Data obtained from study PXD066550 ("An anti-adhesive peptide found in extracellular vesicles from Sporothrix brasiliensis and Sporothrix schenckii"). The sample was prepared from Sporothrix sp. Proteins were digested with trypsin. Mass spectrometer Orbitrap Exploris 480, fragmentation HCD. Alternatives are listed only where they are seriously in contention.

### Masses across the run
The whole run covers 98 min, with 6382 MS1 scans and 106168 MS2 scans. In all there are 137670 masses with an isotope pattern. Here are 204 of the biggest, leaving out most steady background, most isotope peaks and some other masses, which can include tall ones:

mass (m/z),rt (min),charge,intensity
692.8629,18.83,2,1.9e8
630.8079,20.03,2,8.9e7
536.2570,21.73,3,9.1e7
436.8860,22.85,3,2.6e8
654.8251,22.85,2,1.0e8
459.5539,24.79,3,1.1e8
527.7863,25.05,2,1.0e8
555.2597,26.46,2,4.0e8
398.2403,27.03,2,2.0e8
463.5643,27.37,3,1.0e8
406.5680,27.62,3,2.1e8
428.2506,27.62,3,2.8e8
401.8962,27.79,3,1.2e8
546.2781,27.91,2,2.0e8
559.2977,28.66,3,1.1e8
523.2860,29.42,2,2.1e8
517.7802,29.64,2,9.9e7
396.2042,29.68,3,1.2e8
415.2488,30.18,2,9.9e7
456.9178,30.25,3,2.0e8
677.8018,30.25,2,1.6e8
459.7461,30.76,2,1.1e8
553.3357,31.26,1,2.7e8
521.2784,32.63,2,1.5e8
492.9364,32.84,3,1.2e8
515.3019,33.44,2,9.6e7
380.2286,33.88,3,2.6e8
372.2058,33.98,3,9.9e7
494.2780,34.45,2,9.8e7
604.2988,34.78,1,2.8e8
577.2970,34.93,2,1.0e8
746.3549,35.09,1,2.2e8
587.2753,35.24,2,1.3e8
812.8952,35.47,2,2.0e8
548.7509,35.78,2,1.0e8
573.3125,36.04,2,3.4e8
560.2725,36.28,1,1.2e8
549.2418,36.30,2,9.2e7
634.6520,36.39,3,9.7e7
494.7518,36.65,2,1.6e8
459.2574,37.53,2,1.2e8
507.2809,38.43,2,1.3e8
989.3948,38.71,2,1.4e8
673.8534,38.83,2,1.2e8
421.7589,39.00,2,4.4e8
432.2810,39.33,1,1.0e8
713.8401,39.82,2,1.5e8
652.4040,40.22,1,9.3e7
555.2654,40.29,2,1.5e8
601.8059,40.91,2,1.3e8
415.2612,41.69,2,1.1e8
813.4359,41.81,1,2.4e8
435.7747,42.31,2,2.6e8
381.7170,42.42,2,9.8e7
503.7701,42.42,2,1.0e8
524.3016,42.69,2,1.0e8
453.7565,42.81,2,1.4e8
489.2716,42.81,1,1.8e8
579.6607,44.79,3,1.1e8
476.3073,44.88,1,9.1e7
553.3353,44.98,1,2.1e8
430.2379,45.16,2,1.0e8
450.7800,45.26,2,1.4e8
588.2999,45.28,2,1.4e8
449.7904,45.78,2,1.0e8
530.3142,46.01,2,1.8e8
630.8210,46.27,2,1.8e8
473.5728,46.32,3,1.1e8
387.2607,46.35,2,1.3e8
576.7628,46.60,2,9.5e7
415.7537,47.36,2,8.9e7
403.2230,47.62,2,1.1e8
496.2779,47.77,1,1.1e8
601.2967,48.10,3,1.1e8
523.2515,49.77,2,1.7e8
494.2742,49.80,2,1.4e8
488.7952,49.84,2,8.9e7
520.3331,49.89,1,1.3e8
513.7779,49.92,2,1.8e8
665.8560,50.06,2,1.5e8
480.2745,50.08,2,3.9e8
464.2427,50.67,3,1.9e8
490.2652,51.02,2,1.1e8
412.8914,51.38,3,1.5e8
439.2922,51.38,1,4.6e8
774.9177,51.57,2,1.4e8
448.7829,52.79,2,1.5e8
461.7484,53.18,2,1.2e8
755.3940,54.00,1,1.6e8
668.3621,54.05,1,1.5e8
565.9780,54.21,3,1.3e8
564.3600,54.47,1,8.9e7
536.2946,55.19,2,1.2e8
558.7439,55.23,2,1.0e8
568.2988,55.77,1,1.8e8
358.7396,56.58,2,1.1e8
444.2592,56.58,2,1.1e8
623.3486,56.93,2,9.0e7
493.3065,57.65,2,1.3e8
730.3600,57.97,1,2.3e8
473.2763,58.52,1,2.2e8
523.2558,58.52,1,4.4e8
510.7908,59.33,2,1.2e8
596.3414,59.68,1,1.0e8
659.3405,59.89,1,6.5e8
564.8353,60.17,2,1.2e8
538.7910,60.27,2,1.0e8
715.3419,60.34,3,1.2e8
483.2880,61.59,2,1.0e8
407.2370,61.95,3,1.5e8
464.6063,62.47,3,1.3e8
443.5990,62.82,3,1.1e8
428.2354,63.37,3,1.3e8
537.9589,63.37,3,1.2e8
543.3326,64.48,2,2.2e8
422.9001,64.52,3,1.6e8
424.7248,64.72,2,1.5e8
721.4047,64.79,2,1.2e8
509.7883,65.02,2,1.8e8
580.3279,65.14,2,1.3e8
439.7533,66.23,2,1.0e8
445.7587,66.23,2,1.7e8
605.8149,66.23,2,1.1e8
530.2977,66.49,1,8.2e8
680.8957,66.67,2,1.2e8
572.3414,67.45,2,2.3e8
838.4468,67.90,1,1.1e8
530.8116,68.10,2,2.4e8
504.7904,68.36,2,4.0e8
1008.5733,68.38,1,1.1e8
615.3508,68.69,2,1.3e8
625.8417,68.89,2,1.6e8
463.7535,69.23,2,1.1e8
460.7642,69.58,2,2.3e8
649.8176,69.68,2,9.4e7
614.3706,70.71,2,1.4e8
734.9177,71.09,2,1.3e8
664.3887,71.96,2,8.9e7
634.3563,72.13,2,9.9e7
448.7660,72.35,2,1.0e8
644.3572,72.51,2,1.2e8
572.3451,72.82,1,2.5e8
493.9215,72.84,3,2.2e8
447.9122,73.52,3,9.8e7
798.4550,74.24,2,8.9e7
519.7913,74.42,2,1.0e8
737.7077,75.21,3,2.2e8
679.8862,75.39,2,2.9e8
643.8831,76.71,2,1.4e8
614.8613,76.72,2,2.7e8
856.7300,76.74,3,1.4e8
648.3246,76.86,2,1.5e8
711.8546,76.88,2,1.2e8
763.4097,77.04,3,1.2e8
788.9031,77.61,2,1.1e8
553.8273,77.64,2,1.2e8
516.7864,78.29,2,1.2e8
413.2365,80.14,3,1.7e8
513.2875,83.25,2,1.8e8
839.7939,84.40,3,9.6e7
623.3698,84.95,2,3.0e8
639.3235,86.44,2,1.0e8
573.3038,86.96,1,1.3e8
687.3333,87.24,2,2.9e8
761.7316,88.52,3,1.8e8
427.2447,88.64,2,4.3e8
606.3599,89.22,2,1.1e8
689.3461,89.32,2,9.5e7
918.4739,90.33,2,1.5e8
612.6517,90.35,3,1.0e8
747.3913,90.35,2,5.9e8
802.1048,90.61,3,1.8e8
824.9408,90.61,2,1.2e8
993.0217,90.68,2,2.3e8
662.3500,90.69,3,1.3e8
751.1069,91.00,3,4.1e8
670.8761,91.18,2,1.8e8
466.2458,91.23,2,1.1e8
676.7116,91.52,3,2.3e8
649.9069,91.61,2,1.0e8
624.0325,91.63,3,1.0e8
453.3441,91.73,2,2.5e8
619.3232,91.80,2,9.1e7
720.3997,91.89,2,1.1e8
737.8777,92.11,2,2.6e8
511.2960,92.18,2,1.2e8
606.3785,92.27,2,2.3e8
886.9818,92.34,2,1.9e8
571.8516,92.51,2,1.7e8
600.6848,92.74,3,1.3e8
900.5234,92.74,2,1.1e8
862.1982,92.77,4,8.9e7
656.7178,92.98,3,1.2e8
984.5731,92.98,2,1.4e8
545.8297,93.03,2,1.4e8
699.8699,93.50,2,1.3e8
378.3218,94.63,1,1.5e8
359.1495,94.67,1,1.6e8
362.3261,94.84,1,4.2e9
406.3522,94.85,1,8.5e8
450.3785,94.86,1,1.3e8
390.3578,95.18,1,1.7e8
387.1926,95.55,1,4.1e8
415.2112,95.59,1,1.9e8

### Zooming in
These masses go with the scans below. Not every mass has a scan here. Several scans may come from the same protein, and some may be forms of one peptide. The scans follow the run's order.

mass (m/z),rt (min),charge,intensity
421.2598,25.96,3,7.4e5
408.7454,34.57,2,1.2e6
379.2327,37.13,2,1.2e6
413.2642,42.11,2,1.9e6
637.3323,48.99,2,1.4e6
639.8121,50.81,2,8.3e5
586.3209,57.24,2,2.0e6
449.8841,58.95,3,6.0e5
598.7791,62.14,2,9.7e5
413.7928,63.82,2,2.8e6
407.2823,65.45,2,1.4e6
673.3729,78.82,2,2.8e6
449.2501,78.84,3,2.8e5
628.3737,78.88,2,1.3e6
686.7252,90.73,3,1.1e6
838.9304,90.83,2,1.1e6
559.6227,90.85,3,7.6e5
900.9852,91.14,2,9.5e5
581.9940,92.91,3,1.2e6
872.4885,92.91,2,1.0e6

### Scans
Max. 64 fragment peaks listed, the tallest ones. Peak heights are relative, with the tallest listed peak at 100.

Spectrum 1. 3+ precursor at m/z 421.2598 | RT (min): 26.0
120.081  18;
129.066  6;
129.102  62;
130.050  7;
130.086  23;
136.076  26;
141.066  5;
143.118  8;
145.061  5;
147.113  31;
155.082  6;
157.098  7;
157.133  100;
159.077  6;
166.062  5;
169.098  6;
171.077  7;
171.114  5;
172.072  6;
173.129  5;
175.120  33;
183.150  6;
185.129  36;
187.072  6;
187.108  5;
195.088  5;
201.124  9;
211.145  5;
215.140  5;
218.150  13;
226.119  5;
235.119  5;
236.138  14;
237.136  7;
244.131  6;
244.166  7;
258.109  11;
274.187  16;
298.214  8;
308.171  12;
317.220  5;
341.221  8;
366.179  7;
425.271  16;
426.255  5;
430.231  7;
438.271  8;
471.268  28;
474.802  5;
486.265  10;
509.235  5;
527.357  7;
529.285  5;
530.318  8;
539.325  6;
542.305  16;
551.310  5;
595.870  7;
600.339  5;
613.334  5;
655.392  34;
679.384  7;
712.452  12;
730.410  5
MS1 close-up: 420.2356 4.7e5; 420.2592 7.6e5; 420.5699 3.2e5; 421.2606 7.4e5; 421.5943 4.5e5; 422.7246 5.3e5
Annotation:
mz,ion
129.102,y1-18
130.086,y1-17
147.113,y1
157.133,a2
185.129,b2
201.124,y2-17
218.150,y2
317.220,y3
366.179,internal EVH
425.271,y8(2+)
474.802,y9(2+)
527.357,y5
530.318,y10-18(2+)
539.325,y10(2+)
595.870,y11(2+)
Rank 1: AIEVHGKPIVAK 99%
From: Translational activator of GCN4 (GCN1, A0ABP0BLP1, Sporothrix eucalyptigena)

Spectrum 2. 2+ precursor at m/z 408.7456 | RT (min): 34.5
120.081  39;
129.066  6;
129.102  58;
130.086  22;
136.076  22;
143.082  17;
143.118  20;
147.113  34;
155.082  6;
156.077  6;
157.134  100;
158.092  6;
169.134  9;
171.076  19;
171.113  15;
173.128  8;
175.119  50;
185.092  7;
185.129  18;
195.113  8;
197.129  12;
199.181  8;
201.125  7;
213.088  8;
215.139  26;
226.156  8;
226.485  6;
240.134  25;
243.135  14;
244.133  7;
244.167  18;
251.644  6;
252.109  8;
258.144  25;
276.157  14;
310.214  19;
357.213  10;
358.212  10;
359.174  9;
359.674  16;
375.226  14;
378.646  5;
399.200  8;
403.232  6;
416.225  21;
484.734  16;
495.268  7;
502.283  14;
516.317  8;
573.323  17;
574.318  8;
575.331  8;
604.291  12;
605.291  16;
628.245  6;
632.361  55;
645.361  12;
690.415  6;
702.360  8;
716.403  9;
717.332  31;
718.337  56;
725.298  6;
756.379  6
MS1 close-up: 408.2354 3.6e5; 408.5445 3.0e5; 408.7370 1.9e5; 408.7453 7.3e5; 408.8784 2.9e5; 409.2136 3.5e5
Annotation:
mz,ion
129.102,y1-18
130.086,y1-17
147.113,y1
157.134,a2
185.129,b2
258.144,y2-18
276.157,y2
357.213,y3-18
375.226,y3
575.331,y5
632.361,y6
Rank 1: ALGSLVEK 98%
From: Translational activator of GCN4 (GCN1, A0ABP0BLP1, Sporothrix eucalyptigena)

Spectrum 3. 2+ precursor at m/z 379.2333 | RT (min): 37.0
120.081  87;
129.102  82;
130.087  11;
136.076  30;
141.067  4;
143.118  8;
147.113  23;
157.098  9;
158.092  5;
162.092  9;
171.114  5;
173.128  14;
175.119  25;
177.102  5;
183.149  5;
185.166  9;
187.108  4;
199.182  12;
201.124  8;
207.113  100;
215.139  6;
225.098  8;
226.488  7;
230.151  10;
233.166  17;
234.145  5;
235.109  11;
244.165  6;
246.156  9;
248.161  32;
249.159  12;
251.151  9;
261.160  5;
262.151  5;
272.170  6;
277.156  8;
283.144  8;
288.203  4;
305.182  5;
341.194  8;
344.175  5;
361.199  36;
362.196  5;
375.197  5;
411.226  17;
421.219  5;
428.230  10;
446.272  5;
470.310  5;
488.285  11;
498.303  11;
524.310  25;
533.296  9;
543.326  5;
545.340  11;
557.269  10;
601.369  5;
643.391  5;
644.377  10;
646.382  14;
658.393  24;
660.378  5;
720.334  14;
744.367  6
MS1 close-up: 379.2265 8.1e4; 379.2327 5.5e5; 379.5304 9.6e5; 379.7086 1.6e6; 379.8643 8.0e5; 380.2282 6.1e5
Annotation:
mz,ion
129.102,a2
157.098,b2
158.092,y1-17
175.119,y1
246.156,y2
375.197,y3
488.285,y4
601.369,y5
658.393,y6
Rank 1: VGLLEAR 99%
From: Translational activator of GCN4 (GCN1, A0ABP0BLP1, Sporothrix eucalyptigena)

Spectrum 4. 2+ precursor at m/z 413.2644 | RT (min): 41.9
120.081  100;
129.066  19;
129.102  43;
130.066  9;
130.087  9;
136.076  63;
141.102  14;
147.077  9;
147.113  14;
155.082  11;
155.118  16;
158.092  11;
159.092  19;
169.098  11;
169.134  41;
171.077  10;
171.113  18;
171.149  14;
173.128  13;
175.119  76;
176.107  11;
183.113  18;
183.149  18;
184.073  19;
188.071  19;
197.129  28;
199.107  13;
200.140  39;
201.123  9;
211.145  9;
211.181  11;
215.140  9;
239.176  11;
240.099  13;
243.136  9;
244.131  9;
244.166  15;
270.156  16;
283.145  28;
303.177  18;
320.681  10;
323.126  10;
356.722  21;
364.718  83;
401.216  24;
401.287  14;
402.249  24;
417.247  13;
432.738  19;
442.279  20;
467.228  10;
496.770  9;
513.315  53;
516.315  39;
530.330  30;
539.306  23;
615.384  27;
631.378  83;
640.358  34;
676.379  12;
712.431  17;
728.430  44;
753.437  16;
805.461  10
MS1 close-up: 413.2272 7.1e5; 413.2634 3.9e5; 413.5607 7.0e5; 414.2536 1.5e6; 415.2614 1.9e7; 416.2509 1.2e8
Annotation:
mz,ion
158.092,y1-17
175.119,y1
183.149,a2
211.145,b2
356.722,y6(2+)
417.247,y3
516.315,y4
615.384,y5
712.431,y6
Rank 1: IPVVIER 95%
From: Translational activator of GCN4 (GCN1, A0ABP0BLP1, Sporothrix eucalyptigena)

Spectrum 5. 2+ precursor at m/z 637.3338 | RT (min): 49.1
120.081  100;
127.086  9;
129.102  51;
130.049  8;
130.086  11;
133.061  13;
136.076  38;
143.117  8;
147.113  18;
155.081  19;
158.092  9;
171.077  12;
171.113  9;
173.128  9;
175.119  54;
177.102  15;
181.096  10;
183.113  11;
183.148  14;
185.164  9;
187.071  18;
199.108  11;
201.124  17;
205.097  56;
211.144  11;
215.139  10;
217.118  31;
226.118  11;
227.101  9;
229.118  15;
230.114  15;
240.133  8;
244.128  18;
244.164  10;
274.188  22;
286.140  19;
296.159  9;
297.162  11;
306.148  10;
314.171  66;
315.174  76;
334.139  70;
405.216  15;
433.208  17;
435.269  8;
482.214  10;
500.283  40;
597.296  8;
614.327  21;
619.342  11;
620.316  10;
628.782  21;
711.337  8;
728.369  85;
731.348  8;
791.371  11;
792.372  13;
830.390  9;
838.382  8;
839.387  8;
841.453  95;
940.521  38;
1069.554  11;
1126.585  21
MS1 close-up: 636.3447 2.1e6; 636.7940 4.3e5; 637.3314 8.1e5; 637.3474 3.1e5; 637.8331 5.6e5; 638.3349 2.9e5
Annotation:
mz,ion
120.081,imm F
158.092,y1-17
175.119,y1
177.102,a2
187.071,internal GE
199.108,internal PE-28
201.124,internal EV-28
205.097,b2
227.101,internal PE
229.118,internal EV
274.188,y2
286.140,internal GEV
306.148,a3
334.139,b3
405.216,a4
433.208,b4
500.283,y4
597.296,y5-17
614.327,y5
711.337,y6-17
728.369,y6
841.453,y7
940.521,y8
1069.554,y9
1126.585,y10
Rank 1: FGEVINNPEVR 99%
From: Translational activator of GCN4 (GCN1, A0ABP0BLP1, Sporothrix eucalyptigena)

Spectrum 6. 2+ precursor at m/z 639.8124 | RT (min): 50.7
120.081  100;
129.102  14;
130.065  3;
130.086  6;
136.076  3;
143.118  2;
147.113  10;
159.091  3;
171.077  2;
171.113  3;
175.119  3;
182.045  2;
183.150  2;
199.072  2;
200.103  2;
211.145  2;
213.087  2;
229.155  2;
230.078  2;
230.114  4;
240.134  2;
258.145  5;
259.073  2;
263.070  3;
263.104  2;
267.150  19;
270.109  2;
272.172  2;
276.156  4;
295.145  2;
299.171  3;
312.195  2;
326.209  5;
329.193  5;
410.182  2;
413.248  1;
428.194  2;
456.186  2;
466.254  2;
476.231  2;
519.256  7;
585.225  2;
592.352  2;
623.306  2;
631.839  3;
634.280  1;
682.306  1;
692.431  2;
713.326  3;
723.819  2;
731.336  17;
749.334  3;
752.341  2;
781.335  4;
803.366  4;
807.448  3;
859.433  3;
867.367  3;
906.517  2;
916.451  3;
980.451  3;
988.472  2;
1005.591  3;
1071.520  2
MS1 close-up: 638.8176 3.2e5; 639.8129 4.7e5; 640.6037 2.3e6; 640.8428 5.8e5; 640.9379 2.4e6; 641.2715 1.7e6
Annotation:
mz,ion
120.081,imm F
143.118,a2
171.113,b2
175.119,y1
272.172,y2
299.171,b3
476.231,y4
752.341,y6
803.366,y7-64
867.367,y7
916.451,y8-64
980.451,y8
Rank 1: VAQLDEFGM[Oxidation]PR 98%
From: Translational activator of GCN4 (GCN1, A0ABP0BLP1, Sporothrix eucalyptigena)

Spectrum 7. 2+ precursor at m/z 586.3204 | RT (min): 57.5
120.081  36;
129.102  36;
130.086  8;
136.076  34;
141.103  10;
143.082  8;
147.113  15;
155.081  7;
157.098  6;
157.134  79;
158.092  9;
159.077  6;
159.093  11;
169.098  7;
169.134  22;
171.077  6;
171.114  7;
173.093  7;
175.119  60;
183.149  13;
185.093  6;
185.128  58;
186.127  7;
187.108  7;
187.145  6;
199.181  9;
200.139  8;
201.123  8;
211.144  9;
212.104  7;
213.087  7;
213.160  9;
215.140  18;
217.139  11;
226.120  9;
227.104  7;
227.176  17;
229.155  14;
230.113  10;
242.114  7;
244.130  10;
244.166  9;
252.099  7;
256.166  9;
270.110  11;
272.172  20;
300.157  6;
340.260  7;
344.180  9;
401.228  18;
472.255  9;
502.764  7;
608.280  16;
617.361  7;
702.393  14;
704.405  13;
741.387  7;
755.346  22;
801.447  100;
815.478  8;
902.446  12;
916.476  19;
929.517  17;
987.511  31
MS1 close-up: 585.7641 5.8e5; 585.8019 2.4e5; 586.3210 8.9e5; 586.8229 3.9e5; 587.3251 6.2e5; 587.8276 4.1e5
Annotation:
mz,ion
157.134,a2
158.092,y1-17
175.119,y1
185.128,b2
256.166,b3
300.157,internal LAD
401.228,y7(2+)
617.361,y5
801.447,y7
916.476,y8
987.511,y9
Rank 1: ALADPSSELLR 99%
From: Translational activator of GCN4 (GCN1, A0ABP0BLP1, Sporothrix eucalyptigena)

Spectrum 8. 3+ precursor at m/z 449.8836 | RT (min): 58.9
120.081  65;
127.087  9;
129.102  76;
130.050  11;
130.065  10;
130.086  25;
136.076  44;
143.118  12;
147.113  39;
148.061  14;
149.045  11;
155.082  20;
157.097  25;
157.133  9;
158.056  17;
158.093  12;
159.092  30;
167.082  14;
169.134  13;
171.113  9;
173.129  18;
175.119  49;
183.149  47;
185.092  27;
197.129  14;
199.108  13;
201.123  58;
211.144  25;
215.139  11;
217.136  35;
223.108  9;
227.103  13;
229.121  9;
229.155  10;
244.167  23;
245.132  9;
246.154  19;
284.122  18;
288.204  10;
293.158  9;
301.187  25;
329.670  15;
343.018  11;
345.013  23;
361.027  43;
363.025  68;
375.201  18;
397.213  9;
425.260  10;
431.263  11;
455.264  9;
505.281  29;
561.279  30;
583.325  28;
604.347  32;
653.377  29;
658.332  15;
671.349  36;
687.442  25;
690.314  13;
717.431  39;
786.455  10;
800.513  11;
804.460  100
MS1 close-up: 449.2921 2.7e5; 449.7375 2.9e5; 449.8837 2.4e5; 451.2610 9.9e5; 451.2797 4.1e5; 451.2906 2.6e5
Annotation:
mz,ion
158.093,y1-17
159.092,imm W
175.119,y1
246.154,y2
329.670,y5(2+)
375.201,y3
561.279,y4
658.332,y5
690.314,b6
Rank 1: KMDLSDPWEAR 90%
From: Translational activator of GCN4 (GCN1, A0ABP0BLP1, Sporothrix eucalyptigena)

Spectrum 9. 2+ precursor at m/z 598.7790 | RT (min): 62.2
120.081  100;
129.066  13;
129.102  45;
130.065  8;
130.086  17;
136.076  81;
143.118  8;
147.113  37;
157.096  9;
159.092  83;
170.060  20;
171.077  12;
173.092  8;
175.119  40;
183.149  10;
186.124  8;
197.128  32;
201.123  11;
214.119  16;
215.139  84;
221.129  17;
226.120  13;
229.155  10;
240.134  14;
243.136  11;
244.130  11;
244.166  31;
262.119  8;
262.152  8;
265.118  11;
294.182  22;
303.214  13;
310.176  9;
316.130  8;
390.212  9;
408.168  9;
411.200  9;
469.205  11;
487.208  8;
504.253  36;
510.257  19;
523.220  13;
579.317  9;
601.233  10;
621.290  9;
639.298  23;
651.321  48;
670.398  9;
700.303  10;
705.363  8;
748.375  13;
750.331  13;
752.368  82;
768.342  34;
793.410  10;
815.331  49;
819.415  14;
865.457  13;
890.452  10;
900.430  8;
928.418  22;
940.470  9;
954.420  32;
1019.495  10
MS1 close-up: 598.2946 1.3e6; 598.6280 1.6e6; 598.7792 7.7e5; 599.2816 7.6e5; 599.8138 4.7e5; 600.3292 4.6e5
Annotation:
mz,ion
120.081,imm F
129.102,y1-18
130.086,y1-17
147.113,y1
159.092,imm W
215.139,a2
243.136,b2
294.182,y2
411.200,b3-18
469.205,y7-17(2+)
510.257,y4
621.290,y5-18
639.298,y5
750.331,y6-18
768.342,y6
954.420,y7
Rank 1: EIWEESEFK 99%
From: Translational activator of GCN4 (GCN1, A0ABP0BLP1, Sporothrix eucalyptigena)
Likely co-fragmented peptide: YEGHNVDILTFNQSR, charge 3, m/z 598.29; its peaks: y1 175.119, y2 262.152, y3 390.212, y4 504.253, b5 601.233, y5 651.321, b6 700.303, y6 752.368, b7 815.331, y7 865.457, b8 928.418

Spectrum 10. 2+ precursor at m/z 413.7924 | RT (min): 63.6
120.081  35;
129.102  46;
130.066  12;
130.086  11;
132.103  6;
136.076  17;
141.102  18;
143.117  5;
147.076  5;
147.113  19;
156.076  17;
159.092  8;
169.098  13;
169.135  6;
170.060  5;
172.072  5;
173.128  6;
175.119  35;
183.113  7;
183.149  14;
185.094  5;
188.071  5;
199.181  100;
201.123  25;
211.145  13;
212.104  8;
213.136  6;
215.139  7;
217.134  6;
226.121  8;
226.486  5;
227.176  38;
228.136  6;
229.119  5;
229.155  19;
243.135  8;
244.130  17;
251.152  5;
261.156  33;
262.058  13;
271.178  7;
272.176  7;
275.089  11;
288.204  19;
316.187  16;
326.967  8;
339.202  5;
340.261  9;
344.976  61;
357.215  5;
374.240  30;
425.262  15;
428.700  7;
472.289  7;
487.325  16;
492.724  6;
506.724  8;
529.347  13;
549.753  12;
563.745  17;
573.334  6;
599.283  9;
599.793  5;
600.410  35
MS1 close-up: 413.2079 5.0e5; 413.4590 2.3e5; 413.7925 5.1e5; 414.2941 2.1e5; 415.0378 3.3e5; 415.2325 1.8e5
Annotation:
mz,ion
129.102,y1-18
130.086,y1-17
147.113,y1
199.181,a2
227.176,b2
244.130,y2-17
261.156,y2
340.261,b3
357.215,y3-17
374.240,y3
487.325,y4
600.410,y5
Rank 1: LLLILNK 60%; else LILILNK 35%
These differ only by I and L, which have the same mass.
From: Translational activator of GCN4 (GCN1, A0ABP0BLP1, Sporothrix eucalyptigena)

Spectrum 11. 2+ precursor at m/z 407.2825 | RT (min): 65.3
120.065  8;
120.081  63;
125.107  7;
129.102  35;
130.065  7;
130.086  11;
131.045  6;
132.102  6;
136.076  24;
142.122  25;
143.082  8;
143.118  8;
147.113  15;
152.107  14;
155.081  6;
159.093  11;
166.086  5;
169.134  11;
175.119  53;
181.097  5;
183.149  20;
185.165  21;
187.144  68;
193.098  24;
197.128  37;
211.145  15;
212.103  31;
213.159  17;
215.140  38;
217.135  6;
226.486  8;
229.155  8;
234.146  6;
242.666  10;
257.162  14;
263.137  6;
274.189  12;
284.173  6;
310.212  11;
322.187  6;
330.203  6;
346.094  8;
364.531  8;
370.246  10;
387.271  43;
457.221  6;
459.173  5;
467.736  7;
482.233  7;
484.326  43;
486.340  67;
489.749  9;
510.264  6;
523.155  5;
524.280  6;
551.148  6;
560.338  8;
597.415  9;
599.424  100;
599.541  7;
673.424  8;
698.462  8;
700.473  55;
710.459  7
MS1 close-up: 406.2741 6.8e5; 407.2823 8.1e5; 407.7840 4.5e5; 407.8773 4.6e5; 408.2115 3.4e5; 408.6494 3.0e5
Annotation:
mz,ion
175.119,y1
185.165,internal LV-28
187.144,a2
197.128,b2-18
213.159,internal LV
215.140,b2
257.162,y2-17
274.189,y2
310.212,b3-18
370.246,y3-17
387.271,y3
486.340,y4
599.424,y5
700.473,y6
Rank 1: LTLVLVR 99%
From: Translational activator of GCN4 (GCN1, A0ABP0BLP1, Sporothrix eucalyptigena)

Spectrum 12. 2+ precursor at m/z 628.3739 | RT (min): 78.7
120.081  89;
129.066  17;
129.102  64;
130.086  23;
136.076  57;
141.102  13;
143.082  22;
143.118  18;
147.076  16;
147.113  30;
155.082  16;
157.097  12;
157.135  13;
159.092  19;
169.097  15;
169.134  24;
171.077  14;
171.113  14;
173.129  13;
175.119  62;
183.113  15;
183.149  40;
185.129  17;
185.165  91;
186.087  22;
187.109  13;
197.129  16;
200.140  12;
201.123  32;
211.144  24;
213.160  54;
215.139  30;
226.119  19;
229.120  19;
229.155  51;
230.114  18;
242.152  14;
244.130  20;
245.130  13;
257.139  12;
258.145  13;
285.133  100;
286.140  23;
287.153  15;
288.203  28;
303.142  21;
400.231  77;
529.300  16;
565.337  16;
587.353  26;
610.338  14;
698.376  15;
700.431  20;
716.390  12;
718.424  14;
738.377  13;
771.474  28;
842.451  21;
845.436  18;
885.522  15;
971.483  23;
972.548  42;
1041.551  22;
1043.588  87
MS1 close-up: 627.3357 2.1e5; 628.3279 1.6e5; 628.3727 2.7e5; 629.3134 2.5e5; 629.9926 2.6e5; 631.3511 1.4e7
Annotation:
mz,ion
175.119,y1
185.165,a2
213.160,b2
242.152,internal ALG
288.203,y2
587.353,y5
700.431,y6
771.474,y7
885.522,y8
972.548,y9
1043.588,y10
Rank 1: VIASNALGELIR 99%
From: Translational activator of GCN4 (GCN1, A0ABP0BLP1, Sporothrix eucalyptigena)

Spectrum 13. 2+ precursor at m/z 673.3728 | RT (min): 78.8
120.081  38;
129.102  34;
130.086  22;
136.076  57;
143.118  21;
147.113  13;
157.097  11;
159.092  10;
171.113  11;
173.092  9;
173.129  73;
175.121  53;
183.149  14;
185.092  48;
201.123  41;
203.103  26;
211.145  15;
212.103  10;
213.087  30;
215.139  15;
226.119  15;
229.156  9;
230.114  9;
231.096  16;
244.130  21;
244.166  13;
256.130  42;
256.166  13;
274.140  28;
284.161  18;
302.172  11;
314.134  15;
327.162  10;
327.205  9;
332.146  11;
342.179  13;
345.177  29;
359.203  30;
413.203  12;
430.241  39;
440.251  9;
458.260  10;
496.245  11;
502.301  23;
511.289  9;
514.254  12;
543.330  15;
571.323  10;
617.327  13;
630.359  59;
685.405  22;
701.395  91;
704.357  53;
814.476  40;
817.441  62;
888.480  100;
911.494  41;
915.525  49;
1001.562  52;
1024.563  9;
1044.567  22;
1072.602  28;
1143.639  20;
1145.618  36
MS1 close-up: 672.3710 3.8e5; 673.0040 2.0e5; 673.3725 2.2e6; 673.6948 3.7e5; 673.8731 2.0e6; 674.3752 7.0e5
Annotation:
mz,ion
175.121,y1
185.092,b2-18
203.103,b2
226.119,internal TAA-18
244.130,internal TAA
256.130,b3-18
256.166,internal AAL
274.140,b3
327.205,internal AALA
345.177,b4
440.251,b5-18
458.260,b5
502.301,y4
511.289,b6-18
617.327,y5
704.357,y6
817.441,y7
888.480,y8
1001.562,y9
1072.602,y10
1143.639,y11
Rank 1: TTAALAISDIVDR 99%
From: Translational activator of GCN4 (GCN1, A0ABP0BLP1, Sporothrix eucalyptigena)

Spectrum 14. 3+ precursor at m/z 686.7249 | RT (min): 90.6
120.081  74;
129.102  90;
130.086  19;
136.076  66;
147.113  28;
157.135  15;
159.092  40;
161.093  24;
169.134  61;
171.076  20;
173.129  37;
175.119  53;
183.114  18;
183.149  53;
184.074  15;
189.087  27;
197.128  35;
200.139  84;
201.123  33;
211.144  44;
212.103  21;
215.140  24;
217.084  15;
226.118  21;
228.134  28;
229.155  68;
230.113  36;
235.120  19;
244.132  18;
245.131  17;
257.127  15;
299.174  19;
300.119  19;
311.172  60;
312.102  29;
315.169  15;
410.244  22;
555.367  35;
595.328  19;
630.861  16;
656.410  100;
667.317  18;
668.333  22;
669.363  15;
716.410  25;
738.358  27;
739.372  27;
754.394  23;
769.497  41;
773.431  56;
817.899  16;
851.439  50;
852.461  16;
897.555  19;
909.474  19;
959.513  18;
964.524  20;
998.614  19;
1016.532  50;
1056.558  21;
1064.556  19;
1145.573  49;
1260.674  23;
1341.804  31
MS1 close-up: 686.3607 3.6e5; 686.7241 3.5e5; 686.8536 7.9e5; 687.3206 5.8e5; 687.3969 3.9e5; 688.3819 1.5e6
Annotation:
mz,ion
120.081,imm F
161.093,a2
171.076,b2-18
175.119,y1
189.087,b2
300.119,b3-18
555.367,y5
656.410,y6
769.497,y7
897.555,y8
998.614,y9
1341.804,y12
Rank 1: TSEASLKPFVTQITGPLIR 90%
From: Translational activator of GCN4 (GCN1, A0ABP0BLP1, Sporothrix eucalyptigena)

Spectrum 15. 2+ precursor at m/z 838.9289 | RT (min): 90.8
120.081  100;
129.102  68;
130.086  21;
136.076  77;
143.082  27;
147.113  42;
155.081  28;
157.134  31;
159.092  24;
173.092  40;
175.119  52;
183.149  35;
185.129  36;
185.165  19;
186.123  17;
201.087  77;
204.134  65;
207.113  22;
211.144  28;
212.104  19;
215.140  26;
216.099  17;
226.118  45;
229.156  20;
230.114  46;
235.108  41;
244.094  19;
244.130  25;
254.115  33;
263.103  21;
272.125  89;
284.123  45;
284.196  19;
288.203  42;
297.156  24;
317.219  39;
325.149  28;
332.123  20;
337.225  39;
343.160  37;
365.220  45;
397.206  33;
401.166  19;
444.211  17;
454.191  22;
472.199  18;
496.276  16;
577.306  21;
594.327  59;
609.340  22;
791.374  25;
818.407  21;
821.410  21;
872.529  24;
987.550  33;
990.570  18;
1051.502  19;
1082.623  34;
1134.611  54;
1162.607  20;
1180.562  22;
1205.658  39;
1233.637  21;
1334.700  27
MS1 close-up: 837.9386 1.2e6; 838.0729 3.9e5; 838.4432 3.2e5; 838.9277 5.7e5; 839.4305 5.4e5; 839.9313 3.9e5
Annotation:
mz,ion
120.081,imm F
129.102,y1-18
130.086,y1-17
143.082,internal AA
147.113,y1
173.092,a2
186.123,y2-18
201.087,b2
204.134,y2
235.108,internal FD-28
244.130,a3
254.115,b3-18
263.103,internal FD
272.125,b3
317.219,y3
325.149,b4-18
343.160,b4
444.211,a5
454.191,b5-18
472.199,b5
594.327,y11-18(2+)
872.529,y8
987.550,y9
1134.611,y10
1205.658,y11
1334.700,y12
Rank 1: EAAAEAFDSLQQVIGK 99%
From: Translational activator of GCN4 (GCN1, A0ABP0BLP1, Sporothrix eucalyptigena)

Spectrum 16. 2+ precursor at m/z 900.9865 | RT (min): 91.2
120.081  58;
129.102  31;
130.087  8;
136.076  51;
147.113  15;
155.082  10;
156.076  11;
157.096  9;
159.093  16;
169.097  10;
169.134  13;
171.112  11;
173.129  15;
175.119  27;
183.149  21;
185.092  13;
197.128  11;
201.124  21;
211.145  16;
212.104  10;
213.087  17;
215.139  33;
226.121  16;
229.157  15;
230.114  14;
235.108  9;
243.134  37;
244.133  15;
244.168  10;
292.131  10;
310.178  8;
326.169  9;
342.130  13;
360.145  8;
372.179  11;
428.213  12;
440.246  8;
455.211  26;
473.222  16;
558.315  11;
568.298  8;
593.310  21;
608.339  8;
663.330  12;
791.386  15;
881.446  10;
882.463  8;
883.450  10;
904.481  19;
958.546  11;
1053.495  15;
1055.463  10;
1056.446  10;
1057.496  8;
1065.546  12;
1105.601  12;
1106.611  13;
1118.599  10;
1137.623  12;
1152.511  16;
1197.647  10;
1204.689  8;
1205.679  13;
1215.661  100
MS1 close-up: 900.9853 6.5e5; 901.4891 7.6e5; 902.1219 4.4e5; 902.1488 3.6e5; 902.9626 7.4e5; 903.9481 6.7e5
Annotation:
mz,ion
129.102,y1-18
130.087,y1-17
147.113,y1
215.139,a2
243.134,b2
372.179,b3
455.211,b4-18
473.222,b4
568.298,b5-18
608.339,y11(2+)
663.330,y6
791.386,y7
904.481,y8
1118.599,y10
1197.647,y11-18
1215.661,y11
Rank 1: LEETLPTILQNVESSK 99%
From: Translational activator of GCN4 (GCN1, A0ABP0BLP1, Sporothrix eucalyptigena)

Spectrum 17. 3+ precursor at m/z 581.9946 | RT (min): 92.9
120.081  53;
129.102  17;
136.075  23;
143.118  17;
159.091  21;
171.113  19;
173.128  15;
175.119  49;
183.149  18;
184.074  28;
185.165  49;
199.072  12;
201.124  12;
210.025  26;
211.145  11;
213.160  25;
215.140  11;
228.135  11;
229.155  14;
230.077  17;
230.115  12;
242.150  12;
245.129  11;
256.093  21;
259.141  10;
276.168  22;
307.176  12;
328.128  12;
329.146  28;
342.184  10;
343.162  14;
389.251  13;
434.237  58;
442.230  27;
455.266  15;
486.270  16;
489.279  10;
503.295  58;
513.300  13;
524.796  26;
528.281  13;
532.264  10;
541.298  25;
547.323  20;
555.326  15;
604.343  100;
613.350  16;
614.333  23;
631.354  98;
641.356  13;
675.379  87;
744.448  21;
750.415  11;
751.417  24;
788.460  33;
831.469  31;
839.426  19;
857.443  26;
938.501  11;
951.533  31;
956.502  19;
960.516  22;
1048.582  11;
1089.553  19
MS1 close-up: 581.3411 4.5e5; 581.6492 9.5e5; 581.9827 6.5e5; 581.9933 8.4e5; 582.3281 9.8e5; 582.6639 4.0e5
Annotation:
mz,ion
143.118,a2
171.113,b2
175.119,y1
228.135,internal GLG
242.150,internal LAG
259.141,y2-17
276.168,y2
434.237,y4
528.281,b6
547.323,y5
604.343,y6
641.356,b7
675.379,y7
788.460,y8
839.426,b9-18
857.443,b9
938.501,b10-18
956.502,b10
Rank 1: LGSAQALSEVLAGLGTTR 99%
From: Translational activator of GCN4 (GCN1, A0ABP0BLP1, Sporothrix eucalyptigena)

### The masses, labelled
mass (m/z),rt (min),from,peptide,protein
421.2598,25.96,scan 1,AIEVHGKPIVAK,GCN1
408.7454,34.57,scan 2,ALGSLVEK,GCN1
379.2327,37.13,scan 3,VGLLEAR,GCN1
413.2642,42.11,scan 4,IPVVIER,GCN1
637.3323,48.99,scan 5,FGEVINNPEVR,GCN1
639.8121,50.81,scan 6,VAQLDEFGM[Oxidation]PR,GCN1
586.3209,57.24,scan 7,ALADPSSELLR,GCN1
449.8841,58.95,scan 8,KMDLSDPWEAR,GCN1
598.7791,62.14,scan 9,EIWEESEFK,GCN1
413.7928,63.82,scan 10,LLLILNK (I or L uncertain),GCN1
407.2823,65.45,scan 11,LTLVLVR,GCN1
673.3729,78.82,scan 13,TTAALAISDIVDR,GCN1
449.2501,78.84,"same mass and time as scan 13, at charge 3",TTAALAISDIVDR,GCN1
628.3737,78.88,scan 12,VIASNALGELIR,GCN1
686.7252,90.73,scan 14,TSEASLKPFVTQITGPLIR,GCN1
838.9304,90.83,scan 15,EAAAEAFDSLQQVIGK,GCN1
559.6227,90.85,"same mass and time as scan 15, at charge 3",EAAAEAFDSLQQVIGK,GCN1
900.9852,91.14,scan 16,LEETLPTILQNVESSK,GCN1
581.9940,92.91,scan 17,LGSAQALSEVLAGLGTTR,GCN1
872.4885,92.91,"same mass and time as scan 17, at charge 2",LGSAQALSEVLAGLGTTR,GCN1

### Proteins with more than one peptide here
- Scans 1, 2, 3, 4, 5, 6, 7, 8, 9, 10, 11, 12, 13, 14, 15, 16 and 17: 17 peptides of Translational activator of GCN4 (GCN1, A0ABP0BLP1, Sporothrix eucalyptigena). These scans cover residues 867-873, 995-1001, 1131-1139, 1199-1220, 1270-1281, 1325-1331, 1553-1563, 1667-1674, 1701-1734, 1926-1937, 2007-2022, 2267-2298, 2340-2350 and 2548-2554 of its 2685 residues.